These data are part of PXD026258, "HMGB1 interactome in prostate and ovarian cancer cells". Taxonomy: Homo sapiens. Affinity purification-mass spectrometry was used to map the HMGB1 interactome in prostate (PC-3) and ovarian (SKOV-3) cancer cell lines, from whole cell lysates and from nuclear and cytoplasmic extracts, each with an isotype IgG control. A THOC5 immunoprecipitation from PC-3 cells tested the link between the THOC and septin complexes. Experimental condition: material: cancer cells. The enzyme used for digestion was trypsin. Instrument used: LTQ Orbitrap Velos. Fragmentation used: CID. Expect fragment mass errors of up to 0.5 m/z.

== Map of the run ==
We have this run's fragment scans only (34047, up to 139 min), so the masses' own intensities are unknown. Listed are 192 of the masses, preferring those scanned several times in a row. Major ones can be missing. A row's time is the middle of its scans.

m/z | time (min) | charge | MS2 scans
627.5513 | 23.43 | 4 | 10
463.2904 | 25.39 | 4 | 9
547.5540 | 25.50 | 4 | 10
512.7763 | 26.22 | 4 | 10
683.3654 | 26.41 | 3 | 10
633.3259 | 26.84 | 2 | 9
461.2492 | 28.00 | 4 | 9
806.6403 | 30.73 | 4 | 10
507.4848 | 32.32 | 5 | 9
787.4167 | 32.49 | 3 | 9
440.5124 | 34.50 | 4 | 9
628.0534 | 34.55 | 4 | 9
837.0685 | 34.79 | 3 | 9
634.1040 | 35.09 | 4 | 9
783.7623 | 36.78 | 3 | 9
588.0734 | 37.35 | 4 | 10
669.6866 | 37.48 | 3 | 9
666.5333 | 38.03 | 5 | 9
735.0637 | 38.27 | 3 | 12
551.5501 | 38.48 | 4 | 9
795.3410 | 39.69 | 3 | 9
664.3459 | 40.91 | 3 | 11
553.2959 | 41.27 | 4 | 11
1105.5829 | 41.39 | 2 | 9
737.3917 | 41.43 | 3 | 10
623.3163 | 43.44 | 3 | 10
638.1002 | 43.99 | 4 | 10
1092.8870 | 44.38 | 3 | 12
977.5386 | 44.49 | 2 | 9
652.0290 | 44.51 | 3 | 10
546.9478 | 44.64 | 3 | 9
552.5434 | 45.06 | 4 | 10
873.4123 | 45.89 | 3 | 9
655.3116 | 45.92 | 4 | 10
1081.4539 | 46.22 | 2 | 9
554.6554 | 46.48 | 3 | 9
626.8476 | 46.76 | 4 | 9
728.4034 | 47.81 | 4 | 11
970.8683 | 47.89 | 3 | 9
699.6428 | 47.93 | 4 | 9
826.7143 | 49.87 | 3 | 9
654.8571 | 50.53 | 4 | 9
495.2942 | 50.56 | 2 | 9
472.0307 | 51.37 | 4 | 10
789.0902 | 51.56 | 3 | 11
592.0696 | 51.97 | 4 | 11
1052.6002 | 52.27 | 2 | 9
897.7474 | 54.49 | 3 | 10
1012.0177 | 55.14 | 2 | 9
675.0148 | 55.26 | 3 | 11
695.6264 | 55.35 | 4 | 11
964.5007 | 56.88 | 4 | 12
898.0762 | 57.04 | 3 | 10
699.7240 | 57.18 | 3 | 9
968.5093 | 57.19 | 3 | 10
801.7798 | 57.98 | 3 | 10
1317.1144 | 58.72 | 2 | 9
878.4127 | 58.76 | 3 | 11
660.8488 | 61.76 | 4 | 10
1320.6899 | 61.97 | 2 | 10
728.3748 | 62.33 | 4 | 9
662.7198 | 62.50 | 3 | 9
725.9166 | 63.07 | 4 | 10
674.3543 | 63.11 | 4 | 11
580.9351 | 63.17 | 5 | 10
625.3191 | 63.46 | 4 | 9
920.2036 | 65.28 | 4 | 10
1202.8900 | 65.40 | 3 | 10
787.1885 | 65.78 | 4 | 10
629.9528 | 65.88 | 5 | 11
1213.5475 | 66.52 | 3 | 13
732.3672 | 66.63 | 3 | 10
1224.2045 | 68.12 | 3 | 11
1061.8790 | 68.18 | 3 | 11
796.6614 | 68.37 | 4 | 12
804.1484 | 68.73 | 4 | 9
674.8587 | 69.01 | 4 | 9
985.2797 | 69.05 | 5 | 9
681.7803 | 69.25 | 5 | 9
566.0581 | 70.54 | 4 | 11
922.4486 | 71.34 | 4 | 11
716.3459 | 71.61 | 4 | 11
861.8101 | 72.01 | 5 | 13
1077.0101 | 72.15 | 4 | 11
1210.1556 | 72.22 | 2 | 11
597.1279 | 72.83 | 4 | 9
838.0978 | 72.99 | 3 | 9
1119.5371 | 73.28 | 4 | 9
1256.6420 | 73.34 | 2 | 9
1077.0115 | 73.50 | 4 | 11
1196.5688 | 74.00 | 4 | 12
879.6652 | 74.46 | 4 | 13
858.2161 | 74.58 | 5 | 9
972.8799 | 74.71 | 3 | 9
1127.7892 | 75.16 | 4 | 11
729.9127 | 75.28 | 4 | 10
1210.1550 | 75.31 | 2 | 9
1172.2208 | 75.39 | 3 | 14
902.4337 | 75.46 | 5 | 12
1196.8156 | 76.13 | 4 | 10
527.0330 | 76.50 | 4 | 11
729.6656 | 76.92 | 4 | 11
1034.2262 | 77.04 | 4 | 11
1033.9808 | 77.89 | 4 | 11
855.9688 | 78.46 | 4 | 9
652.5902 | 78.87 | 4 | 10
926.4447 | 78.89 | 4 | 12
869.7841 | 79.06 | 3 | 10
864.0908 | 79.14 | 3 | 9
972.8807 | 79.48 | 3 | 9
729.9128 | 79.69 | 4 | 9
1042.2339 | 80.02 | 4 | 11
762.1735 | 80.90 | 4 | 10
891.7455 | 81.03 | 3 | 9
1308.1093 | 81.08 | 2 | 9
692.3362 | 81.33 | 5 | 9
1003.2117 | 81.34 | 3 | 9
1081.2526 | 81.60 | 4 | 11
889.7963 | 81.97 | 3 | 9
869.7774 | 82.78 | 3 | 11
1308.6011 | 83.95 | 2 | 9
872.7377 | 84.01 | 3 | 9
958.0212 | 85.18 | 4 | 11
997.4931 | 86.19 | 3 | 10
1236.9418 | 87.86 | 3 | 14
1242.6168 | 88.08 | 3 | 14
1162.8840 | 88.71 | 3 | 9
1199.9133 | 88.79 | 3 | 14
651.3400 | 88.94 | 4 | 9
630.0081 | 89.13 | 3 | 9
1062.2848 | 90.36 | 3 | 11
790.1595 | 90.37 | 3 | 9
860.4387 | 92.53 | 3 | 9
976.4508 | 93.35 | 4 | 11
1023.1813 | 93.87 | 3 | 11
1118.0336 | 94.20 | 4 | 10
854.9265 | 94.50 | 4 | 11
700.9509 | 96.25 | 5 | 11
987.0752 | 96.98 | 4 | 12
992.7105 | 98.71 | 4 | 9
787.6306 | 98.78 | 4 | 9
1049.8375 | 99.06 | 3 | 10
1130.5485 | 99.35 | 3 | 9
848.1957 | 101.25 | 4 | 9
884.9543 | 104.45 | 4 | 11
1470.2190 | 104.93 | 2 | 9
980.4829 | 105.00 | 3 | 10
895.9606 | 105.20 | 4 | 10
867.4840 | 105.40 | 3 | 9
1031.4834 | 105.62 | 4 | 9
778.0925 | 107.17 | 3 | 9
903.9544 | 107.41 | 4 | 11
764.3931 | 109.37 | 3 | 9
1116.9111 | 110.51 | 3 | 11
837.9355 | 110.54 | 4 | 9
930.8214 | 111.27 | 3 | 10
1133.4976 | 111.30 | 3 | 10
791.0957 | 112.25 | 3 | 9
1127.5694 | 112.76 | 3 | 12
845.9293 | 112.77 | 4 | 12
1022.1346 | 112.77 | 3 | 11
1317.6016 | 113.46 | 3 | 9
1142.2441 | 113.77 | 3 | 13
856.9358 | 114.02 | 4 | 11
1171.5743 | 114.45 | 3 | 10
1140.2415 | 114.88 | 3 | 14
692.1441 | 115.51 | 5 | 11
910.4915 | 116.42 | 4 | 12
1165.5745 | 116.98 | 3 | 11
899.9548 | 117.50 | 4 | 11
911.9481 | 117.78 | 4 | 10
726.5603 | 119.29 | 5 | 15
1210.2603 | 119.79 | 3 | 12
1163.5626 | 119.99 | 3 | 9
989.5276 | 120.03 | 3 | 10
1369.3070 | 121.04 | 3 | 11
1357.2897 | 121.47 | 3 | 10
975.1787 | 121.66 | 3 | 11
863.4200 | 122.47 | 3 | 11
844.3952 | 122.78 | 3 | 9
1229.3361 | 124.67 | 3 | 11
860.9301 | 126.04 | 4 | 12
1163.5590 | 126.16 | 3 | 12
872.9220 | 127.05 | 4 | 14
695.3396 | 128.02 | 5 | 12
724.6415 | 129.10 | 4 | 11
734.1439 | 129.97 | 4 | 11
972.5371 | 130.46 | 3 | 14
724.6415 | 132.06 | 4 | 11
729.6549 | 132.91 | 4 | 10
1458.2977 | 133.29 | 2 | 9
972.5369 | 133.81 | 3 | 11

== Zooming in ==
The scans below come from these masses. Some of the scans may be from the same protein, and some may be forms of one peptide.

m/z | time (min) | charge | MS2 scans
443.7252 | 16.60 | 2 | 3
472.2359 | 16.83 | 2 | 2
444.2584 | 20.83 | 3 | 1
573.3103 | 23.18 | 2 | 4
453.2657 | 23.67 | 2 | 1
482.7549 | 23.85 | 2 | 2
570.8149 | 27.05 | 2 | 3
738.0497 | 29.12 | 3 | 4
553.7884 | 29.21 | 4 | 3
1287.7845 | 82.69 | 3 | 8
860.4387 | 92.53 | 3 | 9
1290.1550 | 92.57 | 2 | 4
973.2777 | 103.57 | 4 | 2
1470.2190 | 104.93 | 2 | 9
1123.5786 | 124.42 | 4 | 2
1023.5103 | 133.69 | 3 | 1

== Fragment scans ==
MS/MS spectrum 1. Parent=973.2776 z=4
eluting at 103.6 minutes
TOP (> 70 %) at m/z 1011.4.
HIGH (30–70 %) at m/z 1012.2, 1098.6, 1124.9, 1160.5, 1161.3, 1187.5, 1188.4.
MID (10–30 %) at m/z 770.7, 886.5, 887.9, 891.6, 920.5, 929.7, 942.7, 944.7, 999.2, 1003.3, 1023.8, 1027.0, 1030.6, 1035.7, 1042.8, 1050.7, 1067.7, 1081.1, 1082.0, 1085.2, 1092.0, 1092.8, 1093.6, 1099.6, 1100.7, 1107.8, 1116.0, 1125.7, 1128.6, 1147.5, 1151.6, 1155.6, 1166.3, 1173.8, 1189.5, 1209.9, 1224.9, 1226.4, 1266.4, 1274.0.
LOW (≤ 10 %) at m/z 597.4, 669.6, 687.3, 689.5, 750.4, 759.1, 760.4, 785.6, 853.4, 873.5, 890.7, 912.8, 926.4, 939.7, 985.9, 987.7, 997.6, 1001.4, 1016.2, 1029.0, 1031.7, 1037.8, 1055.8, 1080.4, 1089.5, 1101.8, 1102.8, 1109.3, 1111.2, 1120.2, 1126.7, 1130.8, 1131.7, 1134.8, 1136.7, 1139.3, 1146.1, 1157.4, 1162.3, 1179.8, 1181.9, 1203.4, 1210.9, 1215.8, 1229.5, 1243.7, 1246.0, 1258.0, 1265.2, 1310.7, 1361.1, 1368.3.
Identified fragments: b6 = 597.4, y7 = 785.6, y9 = 987.7, y18²⁺ = 1011.4, y19²⁺ = 1067.7, y31³⁺ = 1098.6, y20²⁺ = 1124.9, b12 = 1155.6, y21²⁺ = 1160.5, y34³⁺ = 1187.5, y22²⁺ = 1209.9, y23²⁺ = 1274.0
Candidate peptides:
  LTDPGLSSLSALSTQVANLPNTVQHMLLSDALTPQKK at M+1: 65%
  LTDPGLSSLSALSTQVAN[Deamidated]LPNTVQHMLLSDALTPQKK: 5%
  something unlisted: 30%

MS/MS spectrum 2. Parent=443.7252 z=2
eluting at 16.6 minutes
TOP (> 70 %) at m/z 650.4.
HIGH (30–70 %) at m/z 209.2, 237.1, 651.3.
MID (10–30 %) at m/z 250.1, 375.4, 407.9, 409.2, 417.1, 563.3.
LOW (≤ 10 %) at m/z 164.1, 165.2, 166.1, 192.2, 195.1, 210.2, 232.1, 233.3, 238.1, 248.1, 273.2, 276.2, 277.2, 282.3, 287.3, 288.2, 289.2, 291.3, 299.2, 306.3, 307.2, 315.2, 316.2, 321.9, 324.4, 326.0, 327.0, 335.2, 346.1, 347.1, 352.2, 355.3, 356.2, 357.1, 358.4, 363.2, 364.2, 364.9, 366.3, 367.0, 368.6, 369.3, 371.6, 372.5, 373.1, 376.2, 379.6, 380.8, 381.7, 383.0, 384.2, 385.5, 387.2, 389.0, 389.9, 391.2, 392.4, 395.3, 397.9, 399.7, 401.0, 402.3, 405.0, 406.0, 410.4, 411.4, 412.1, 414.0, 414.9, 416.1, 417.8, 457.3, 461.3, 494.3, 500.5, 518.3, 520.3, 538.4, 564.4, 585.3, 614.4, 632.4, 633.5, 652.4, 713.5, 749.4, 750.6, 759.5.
Identified fragments: a2 = 209.2, y2 = 232.1, b2 = 237.1, y5²⁺ = 282.3, b3-H2O = 306.3, y3-NH3 = 352.2, y3 = 369.3, y7²⁺ = 375.4, y5 = 563.3, y5 M+1 = 564.4, y6-H2O = 632.4, y6 = 650.4, y6 M+1 = 651.3, y7 = 749.4
Candidate peptides:
  HVSHGHGR: 99%

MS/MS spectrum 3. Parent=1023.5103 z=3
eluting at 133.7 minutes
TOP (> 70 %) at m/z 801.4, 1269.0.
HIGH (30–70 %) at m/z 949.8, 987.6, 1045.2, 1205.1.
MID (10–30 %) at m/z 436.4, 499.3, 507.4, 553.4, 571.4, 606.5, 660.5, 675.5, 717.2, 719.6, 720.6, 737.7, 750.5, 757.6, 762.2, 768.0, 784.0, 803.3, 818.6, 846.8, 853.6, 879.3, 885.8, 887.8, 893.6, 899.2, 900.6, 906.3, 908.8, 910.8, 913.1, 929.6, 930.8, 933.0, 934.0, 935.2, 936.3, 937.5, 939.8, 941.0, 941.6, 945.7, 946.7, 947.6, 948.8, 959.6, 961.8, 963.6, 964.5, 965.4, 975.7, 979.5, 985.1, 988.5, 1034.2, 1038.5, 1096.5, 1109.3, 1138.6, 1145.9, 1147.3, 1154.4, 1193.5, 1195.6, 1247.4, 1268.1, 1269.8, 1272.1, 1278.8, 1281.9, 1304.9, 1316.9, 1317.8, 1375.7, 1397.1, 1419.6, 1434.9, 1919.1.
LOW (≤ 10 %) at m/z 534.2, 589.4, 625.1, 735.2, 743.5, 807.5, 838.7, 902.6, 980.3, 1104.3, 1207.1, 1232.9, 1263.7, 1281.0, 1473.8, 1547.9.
Identified fragments: y4 = 436.4, y5 = 507.4, y6 = 606.5, b6 = 660.5, y7 = 719.6, b7 = 757.6, y8 = 818.6, y9-H2O = 929.6, y9 = 947.6, y9 M+1 = 948.8, a9 = 959.6, y17²⁺ = 961.8, b9 = 987.6, b9 M+1 = 988.5, y22²⁺ = 1205.1, b23²⁺ = 1281.9, b26²⁺ = 1419.6, y13 = 1434.9, y14 = 1547.9
Candidate peptides:
  KITAFVPN[+0.9840]DGCLNFIEENDEVLVAGFGR: 65%
  KITAFVPNDGCLN[+0.9840]FIEENDEVLVAGFGR: 15%
  something unlisted: 20%

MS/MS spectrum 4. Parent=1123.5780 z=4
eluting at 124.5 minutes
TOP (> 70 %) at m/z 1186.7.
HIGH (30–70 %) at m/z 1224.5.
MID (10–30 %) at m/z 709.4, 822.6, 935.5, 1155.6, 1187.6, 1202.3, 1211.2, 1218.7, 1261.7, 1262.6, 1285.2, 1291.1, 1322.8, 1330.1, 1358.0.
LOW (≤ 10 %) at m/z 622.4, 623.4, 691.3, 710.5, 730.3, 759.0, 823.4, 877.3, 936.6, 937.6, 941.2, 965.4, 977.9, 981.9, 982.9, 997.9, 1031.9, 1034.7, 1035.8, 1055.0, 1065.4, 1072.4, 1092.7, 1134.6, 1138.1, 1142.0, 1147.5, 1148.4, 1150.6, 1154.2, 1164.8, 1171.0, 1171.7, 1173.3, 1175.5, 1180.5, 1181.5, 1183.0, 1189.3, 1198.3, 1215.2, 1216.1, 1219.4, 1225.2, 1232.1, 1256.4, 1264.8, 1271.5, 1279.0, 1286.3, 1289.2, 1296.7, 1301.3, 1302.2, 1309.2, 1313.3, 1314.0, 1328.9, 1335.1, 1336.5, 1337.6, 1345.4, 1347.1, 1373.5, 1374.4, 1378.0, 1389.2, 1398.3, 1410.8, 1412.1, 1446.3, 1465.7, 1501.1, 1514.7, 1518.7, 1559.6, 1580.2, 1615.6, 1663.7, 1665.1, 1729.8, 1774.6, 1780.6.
Identified fragments: y5 = 622.4, y6-H2O = 691.3, y6 = 709.4, y6 M+1 = 710.5, y7 = 822.6, y7 M+1 = 823.4, y8 = 935.5, y8 M+1 = 936.6, y9 = 1034.7, y31³⁺ = 1189.3, b33³⁺ = 1261.7, y24²⁺ = 1337.6, y13 = 1465.7
Candidate peptides:
  VDLLNQEIEFLKVLYDAEISQIHQSVTDTNVILSMDNSR at M+1: 80%
  something unlisted: 20%

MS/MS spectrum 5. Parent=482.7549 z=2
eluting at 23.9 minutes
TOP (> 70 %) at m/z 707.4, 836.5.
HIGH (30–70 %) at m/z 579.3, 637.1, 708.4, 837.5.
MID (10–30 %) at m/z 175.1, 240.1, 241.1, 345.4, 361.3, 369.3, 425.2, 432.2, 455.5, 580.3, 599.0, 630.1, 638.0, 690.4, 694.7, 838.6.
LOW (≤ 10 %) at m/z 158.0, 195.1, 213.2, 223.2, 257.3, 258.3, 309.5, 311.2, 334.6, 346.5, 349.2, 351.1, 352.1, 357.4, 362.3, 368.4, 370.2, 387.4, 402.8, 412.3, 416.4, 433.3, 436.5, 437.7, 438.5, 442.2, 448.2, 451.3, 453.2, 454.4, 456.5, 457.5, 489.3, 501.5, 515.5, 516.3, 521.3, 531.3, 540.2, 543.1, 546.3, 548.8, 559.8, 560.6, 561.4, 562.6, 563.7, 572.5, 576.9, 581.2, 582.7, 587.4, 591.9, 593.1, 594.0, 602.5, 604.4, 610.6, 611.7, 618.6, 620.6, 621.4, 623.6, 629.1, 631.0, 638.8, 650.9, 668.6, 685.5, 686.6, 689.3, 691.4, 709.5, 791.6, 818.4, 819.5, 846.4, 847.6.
Identified fragments: y1 = 175.1, b2-H2O = 240.1, y2 = 361.3, y2 M+1 = 362.3, b3-H2O = 368.4, b3-NH3 = 369.3, y3 = 432.2, y3 M+1 = 433.3, b4-NH3 = 516.3, y4 = 579.3, y4 M+1 = 580.3, b5-NH3 = 587.4, b5 = 604.4, y5-NH3 = 690.4, y5-NH3 M+1 = 691.4, y5 = 707.4, y5 M+1 = 708.4, y6-H2O = 818.4, y6 = 836.5, y6 M+1 = 837.5
Candidate peptides:
  KEQFAWR: 99%

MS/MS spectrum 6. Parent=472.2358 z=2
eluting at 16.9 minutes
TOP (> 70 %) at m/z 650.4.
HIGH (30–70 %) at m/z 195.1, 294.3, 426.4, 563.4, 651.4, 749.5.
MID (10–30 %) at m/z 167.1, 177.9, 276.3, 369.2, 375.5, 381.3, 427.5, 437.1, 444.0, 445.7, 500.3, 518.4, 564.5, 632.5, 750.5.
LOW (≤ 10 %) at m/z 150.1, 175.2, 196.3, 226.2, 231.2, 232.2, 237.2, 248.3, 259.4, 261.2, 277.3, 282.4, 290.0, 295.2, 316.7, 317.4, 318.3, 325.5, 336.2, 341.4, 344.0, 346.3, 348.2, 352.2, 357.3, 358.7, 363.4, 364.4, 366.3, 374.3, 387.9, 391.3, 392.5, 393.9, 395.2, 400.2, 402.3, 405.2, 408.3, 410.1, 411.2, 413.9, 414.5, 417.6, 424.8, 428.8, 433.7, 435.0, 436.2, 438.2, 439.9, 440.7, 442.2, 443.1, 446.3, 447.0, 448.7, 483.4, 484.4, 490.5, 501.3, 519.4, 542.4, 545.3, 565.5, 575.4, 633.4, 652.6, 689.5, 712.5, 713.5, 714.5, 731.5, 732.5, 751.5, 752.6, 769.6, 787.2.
Relative to scan 2, the neutral mass is about 57.02 Da heavier. Recurring here: that scan's y2, y3, y5, y6, y7 and y7²⁺. Shifted by that mass: that scan's b2 to 294.3 (b3 here).
Identified fragments: a2 = 167.1, y1 = 175.2, b2 = 195.1, y2 = 232.2, b3-H2O = 276.3, b3 = 294.3, y3 = 369.2, y7²⁺ = 375.5, b4 = 381.3, y4 = 426.4, y4 M+1 = 427.5, y8²⁺ = 444.0, b5-H2O = 500.3, b5-H2O M+1 = 501.3, b5 = 518.4, b5 M+1 = 519.4, y5 = 563.4, y5 M+1 = 564.5, b6 = 575.4, y6-H2O = 632.5, y6 = 650.4, y6 M+1 = 651.4, b7 = 712.5, y7-H2O = 731.5, y7-NH3 = 732.5, y7 = 749.5, y7 M+1 = 750.5, b8 = 769.6
Candidate peptides:
  GHVSHGHGR: 99%

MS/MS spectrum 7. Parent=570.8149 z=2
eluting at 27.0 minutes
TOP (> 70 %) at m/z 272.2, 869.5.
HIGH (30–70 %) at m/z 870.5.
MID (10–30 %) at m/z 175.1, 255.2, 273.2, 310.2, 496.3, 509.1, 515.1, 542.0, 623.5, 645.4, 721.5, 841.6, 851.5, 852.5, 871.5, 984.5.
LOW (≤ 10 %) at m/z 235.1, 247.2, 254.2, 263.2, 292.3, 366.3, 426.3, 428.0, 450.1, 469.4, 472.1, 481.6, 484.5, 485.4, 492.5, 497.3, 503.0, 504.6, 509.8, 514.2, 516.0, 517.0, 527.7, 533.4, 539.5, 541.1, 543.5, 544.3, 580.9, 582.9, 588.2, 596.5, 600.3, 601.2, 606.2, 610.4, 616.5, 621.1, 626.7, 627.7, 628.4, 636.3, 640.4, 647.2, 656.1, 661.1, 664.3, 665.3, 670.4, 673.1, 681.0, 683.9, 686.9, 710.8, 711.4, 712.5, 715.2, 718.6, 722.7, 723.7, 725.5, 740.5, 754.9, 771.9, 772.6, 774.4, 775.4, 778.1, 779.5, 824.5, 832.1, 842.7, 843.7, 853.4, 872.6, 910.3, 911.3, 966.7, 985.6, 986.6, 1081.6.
Identified fragments: y1 = 175.1, y2-NH3 = 255.2, y2 = 272.2, b4 = 496.3, y5 = 645.4, b6 = 740.5, y6 = 774.4, y6 M+1 = 775.4, b7-H2O = 851.5, b7-NH3 = 852.5, b7-NH3 M+1 = 853.4, b7 = 869.5, b7 M+1 = 870.5, y8 = 984.5, y8 M+1 = 985.6
Candidate peptides:
  RPLEMIEPR: 98%

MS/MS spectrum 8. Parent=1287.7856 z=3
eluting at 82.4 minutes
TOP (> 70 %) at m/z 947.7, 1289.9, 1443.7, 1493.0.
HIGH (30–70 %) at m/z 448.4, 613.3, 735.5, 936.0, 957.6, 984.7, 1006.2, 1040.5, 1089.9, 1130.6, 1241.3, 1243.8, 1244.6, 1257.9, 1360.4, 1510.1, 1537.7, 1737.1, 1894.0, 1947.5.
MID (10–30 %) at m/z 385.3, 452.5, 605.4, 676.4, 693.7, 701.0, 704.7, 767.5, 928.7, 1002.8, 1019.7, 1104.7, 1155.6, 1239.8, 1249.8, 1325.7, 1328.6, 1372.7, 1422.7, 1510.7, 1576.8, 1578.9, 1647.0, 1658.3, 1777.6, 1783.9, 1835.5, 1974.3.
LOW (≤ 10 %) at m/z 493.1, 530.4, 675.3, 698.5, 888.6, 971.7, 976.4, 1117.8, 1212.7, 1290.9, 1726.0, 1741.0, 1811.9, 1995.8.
Identified fragments: none made
Candidate peptides: no peptide assigned

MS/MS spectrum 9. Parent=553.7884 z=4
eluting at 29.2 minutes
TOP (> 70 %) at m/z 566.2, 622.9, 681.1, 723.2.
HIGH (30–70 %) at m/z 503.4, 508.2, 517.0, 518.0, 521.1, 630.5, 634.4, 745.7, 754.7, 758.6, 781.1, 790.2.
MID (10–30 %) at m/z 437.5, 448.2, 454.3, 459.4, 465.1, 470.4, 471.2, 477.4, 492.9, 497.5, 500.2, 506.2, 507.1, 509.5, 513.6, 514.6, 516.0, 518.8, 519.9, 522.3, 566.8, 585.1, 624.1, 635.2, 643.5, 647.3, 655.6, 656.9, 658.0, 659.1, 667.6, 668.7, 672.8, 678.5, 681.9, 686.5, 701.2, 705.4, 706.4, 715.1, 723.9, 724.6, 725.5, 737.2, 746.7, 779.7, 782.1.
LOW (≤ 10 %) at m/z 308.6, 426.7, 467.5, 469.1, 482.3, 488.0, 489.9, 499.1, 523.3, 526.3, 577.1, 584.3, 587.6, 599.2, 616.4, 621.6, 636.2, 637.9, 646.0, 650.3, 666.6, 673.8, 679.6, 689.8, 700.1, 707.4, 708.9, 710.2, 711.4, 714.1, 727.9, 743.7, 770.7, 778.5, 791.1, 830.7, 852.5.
Identified fragments: y5 = 459.4, y14³⁺ = 503.4, y10²⁺ = 517.0, y11²⁺ = 566.2, b6-H2O = 616.4, y12²⁺ = 630.5, b6 = 634.4, b6 M+1 = 635.2, y13²⁺ = 681.1, b7 = 705.4, b7 M+1 = 706.4, y14²⁺ = 754.7, y15²⁺ = 790.2, b8 = 852.5
Candidate peptides:
  KTCTTVAFTQVNSEDKGALAK: 90%

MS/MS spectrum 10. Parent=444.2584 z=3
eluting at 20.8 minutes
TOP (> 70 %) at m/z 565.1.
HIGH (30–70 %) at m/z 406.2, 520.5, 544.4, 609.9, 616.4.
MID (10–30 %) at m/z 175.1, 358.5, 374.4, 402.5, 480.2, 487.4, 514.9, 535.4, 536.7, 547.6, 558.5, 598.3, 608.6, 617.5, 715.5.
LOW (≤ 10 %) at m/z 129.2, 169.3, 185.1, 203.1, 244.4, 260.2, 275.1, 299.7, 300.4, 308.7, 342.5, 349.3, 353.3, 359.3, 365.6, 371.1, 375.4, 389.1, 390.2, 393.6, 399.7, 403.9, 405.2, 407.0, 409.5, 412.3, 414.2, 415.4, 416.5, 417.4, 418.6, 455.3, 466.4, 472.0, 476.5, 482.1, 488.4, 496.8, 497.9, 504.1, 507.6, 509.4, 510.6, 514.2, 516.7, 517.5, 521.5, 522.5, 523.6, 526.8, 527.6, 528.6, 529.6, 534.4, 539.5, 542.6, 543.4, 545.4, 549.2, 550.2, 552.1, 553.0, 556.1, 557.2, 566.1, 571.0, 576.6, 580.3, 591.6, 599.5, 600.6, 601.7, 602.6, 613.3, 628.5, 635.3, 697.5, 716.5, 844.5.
Identified fragments: a2 = 175.1, b2 = 203.1, b3 = 260.2, y6²⁺ or b7²⁺ = 358.5, b4-H2O or y10-H2O³⁺ = 371.1, y3 = 374.4, y3 M+1 = 375.4, b4 = 389.1, y11³⁺ = 406.2, y8²⁺ = 472.0, y4 = 487.4, y4 M+1 = 488.4, y10-H2O²⁺ = 556.1, y10²⁺ = 565.1, b6-H2O or y5-H2O = 598.3, y11²⁺ = 608.6, y5 = 616.4, y5 M+1 = 617.5, y6 or b7 = 715.5, b8 = 844.5
Candidate peptides:
  DSGEKVVEIVKK: 99%

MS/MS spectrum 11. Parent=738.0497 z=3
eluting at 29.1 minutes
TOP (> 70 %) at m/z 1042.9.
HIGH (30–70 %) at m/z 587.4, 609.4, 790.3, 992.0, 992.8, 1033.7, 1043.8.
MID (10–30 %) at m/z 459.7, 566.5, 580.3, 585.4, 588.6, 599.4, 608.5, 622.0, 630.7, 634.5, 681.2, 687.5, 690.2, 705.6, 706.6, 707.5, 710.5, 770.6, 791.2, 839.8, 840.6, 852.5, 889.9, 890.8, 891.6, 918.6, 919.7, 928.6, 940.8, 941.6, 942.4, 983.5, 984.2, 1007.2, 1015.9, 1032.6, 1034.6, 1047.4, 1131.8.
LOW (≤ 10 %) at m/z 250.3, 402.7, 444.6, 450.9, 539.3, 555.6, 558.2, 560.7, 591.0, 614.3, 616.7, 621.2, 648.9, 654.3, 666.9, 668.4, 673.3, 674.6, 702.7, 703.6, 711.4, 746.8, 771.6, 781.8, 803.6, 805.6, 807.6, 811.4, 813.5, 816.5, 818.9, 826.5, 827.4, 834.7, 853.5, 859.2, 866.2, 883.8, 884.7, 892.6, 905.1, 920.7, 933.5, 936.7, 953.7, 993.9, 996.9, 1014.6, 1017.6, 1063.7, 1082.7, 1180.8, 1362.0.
Same neutral mass as scan 9, at another charge and at about the same time. Shared peaks include scan 9's b6, b7, b8, y11²⁺, y12²⁺, y13²⁺ and y15²⁺.
Identified fragments: y11²⁺ = 566.5, y6 = 587.4, y6 M+1 = 588.6, b11²⁺ = 591.0, y12²⁺ = 630.7, b6 = 634.5, y13²⁺ = 681.2, b7-H2O = 687.5, y7 = 702.7, b7 = 705.6, y15²⁺ = 790.3, b15²⁺ or y8-H2O = 813.5, y16²⁺ = 839.8, b8 = 852.5, b8 M+1 = 853.5, y17²⁺ = 889.9, y9 = 918.6, y18²⁺ = 940.8, b18²⁺ = 941.6, b9 = 953.7, y19²⁺ = 992.0, y10-H2O = 1014.6, y10 = 1032.6, b20²⁺ = 1033.7, y20²⁺ = 1042.9, b10-H2O = 1063.7, y11 = 1131.8, b11 = 1180.8
Candidate peptides:
  KTCTTVAFTQVNSEDKGALAK: 90%

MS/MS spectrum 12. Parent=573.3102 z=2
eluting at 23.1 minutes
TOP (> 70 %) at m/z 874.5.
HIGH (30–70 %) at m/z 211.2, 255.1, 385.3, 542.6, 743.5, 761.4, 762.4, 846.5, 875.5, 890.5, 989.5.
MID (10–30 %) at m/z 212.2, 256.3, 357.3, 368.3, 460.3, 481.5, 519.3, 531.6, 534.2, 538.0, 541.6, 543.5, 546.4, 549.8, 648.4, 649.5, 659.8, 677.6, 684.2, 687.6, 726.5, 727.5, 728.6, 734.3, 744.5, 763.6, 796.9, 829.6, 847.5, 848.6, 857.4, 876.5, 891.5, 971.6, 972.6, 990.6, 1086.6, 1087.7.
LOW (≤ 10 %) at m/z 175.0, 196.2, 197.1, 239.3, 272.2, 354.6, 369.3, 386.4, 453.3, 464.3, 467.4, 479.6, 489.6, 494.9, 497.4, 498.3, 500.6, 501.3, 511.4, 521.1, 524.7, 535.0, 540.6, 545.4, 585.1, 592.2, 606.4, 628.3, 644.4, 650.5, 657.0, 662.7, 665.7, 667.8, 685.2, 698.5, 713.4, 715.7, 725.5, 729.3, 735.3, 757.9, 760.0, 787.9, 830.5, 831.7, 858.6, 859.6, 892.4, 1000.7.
Identified fragments: y1 = 175.0, b2-NH3 = 239.3, b2 = 256.3, y2 = 272.2, a3 = 357.3, b3-NH3 = 368.3, b3-NH3 M+1 = 369.3, b3 = 385.3, b3 M+1 = 386.4, y4 = 460.3, b4 = 498.3, y6 = 648.4, y6 M+1 = 649.5, b7-H2O = 725.5, b7-NH3 = 726.5, b7-NH3 M+1 = 727.5, b7 = 743.5, y7 = 761.4, y7 M+1 = 762.4, b8-NH3 = 857.4, b8 = 874.5, b8 M+1 = 875.5, y8 = 890.5, y8 M+1 = 891.5, b9 = 971.6, y9 = 989.5, y9 M+1 = 990.6
Candidate peptides:
  RVELSTGMPR: 99%

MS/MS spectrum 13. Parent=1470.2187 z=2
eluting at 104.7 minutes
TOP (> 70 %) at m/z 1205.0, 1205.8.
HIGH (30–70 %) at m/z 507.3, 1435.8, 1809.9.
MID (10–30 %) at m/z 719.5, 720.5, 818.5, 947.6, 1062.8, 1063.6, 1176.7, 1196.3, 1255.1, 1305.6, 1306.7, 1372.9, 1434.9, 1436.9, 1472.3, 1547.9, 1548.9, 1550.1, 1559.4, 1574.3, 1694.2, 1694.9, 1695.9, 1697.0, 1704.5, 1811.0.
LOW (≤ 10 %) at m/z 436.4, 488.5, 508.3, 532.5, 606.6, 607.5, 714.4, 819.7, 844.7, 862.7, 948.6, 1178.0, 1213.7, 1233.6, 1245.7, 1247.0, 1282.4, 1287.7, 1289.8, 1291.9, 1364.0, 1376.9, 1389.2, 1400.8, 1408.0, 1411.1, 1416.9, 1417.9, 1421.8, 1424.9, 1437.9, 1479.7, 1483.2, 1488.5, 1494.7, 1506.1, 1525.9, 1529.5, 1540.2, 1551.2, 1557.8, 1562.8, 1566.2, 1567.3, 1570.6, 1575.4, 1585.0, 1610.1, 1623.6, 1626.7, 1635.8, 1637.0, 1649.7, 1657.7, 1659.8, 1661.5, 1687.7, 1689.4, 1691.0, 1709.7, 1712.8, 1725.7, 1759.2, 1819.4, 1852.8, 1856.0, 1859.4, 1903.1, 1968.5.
Identified fragments: y4 = 436.4, y5 = 507.3, y5 M+1 = 508.3, y7 = 719.5, y7 M+1 = 720.5, y8 = 818.5, y8 M+1 = 819.7, y9 = 947.6, y9 M+1 = 948.6, y10 = 1062.8, y11 = 1176.7, y22²⁺ = 1205.0, b12 = 1245.7, y12-H2O = 1287.7, y12 = 1305.6, y12 M+1 = 1306.7, y14 = 1547.9, y15 = 1694.9
Candidate peptides:
  ITAFVPNDGCLNFIEENDEVLVAGFGR: 90%

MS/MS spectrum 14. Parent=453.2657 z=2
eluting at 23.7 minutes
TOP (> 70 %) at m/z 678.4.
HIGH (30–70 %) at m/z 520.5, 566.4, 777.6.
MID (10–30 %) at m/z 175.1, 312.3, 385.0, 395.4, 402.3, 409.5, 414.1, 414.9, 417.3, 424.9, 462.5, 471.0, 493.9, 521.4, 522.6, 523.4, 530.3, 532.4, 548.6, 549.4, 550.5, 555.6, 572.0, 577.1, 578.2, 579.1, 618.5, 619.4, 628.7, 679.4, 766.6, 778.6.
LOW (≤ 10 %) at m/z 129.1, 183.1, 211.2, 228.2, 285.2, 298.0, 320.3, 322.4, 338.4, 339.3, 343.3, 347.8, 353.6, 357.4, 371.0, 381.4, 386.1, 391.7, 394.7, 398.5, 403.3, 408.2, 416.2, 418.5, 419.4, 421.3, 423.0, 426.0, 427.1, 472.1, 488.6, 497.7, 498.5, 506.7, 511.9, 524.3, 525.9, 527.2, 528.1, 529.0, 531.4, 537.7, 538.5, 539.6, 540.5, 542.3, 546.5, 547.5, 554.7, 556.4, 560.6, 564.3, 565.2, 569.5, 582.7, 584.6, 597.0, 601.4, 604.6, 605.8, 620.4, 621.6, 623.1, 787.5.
Identified fragments: y1 = 175.1, b2-NH3 = 211.2, b2 = 228.2, b3 = 357.4, y3 = 402.3, y4 = 549.4, y4 M+1 = 550.5, b5-NH3 = 601.4, b5 = 618.5, y5 = 678.4, y5 M+1 = 679.4, y6 = 777.6, y6 M+1 = 778.6
Candidate peptides:
  KVEFNIR: 99%

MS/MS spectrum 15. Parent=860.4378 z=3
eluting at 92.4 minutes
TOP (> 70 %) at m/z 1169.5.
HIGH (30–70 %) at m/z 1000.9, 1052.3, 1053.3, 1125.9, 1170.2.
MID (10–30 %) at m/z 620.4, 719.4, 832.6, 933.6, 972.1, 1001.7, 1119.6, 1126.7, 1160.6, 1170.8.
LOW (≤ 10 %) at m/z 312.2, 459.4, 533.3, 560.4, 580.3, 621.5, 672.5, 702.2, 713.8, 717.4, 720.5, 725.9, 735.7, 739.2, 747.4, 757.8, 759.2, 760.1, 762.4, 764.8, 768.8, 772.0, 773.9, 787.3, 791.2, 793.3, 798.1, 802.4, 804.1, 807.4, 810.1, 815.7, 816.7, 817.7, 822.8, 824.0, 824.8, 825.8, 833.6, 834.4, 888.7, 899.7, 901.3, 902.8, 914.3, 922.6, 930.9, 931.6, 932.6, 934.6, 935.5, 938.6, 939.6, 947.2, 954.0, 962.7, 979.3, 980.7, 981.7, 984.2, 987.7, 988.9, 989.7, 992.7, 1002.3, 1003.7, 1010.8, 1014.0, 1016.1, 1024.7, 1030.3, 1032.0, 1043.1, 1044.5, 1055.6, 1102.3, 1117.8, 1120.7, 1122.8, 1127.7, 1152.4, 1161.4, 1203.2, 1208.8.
Identified fragments: b3-H2O = 312.2, y4 = 533.3, b5 = 580.3, y5 = 620.4, y5 M+1 = 621.5, y6 = 719.4, b14²⁺ = 824.0, y7 = 832.6, y7 M+1 = 833.6, y8 = 933.6, y8 M+1 = 934.6, y17²⁺ = 1000.9, y18²⁺ = 1052.3, y9 = 1119.6, y9 M+1 = 1120.7, y19²⁺ = 1125.9, y20-NH3²⁺ or y20-H2O²⁺ = 1160.6, y20²⁺ = 1169.5
Candidate peptides:
  NQSFCPTVNLDKLWTLVSEQTR: 90%

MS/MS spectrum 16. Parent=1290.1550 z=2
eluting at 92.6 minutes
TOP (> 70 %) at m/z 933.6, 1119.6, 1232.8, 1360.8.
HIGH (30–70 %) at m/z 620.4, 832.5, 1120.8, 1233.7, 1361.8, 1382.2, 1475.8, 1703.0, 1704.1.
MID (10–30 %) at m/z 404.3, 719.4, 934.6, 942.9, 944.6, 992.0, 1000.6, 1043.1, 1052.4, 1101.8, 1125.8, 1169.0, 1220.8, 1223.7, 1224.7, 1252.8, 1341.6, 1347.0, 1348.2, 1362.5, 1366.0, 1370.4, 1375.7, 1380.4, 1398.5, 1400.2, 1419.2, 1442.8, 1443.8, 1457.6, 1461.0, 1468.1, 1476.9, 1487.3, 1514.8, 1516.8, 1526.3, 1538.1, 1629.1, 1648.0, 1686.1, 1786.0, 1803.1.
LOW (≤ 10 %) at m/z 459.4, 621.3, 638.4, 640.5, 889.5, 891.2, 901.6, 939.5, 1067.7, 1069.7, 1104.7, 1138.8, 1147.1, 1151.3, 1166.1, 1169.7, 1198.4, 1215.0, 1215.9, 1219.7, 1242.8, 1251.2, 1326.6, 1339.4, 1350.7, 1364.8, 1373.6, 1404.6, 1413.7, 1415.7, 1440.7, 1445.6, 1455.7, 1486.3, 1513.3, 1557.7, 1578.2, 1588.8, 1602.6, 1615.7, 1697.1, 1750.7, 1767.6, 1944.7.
The same neutral mass as scan 15, in a different charge state and at about the same time. Shared peaks include scan 15's y5, y6, y7, y8, y9, y17²⁺ and y19²⁺.
Identified fragments: y3 = 404.3, y5 = 620.4, y5 M+1 = 621.3, y6 = 719.4, y7 = 832.5, y15²⁺ = 901.6, y8 = 933.6, y8 M+1 = 934.6, y17²⁺ = 1000.6, b10 = 1104.7, y9 = 1119.6, y9 M+1 = 1120.8, y19²⁺ = 1125.8, b11 = 1219.7, y10 = 1232.8, y10 M+1 = 1233.7, y11 = 1360.8, y11 M+1 = 1361.8, b13-H2O = 1442.8, b13-H2O M+1 = 1443.8, y12 = 1475.8, y12 M+1 = 1476.9, y13 = 1588.8, y14 = 1703.0, y14 M+1 = 1704.1
Candidate peptides:
  NQSFCPTVNLDKLWTLVSEQTR: 90%

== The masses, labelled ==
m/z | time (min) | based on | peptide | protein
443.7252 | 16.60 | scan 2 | HVSHGHGR | RPL27A
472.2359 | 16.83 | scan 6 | GHVSHGHGR | RPL27A
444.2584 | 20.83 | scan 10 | DSGEKVVEIVKK | SART1
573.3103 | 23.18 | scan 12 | RVELSTGMPR | SRSF7
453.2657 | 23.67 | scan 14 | KVEFNIR | SERBP1
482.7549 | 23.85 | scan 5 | KEQFAWR | RPS10 (or a close relative)
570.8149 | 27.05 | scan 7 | RPLEMIEPR | RPS16
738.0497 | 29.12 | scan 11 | KTCTTVAFTQVNSEDKGALAK | RPL7A
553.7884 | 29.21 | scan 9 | KTCTTVAFTQVNSEDKGALAK | RPL7A
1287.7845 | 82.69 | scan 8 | unlabelled | -
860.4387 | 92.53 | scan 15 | NQSFCPTVNLDKLWTLVSEQTR | RPL27A
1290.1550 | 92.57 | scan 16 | NQSFCPTVNLDKLWTLVSEQTR | RPL27A
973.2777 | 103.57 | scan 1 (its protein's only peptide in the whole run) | LTDPGLSSLSALSTQVANLPNTVQHMLLSDALTPQKK at M+1 (uncertain) | TCF20, if the peptide is right (rests on one peptide)
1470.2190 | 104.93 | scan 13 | ITAFVPNDGCLNFIEENDEVLVAGFGR | RPS23
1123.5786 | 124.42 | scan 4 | VDLLNQEIEFLKVLYDAEISQIHQSVTDTNVILSMDNSR at M+1 (uncertain) | KRT2 (or a close relative), a contaminant, if the peptide is right
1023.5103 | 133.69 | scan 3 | KITAFVPN[+0.9840]DGCLNFIEENDEVLVAGFGR (uncertain) | RPS23, if the peptide is right

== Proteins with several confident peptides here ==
- Scans 2, 6, 15 and 16: 3 peptides of Large ribosomal subunit protein uL15 (RPL27A, P46776). These scans cover residues 13-21 and 66-87 of its 148 residues.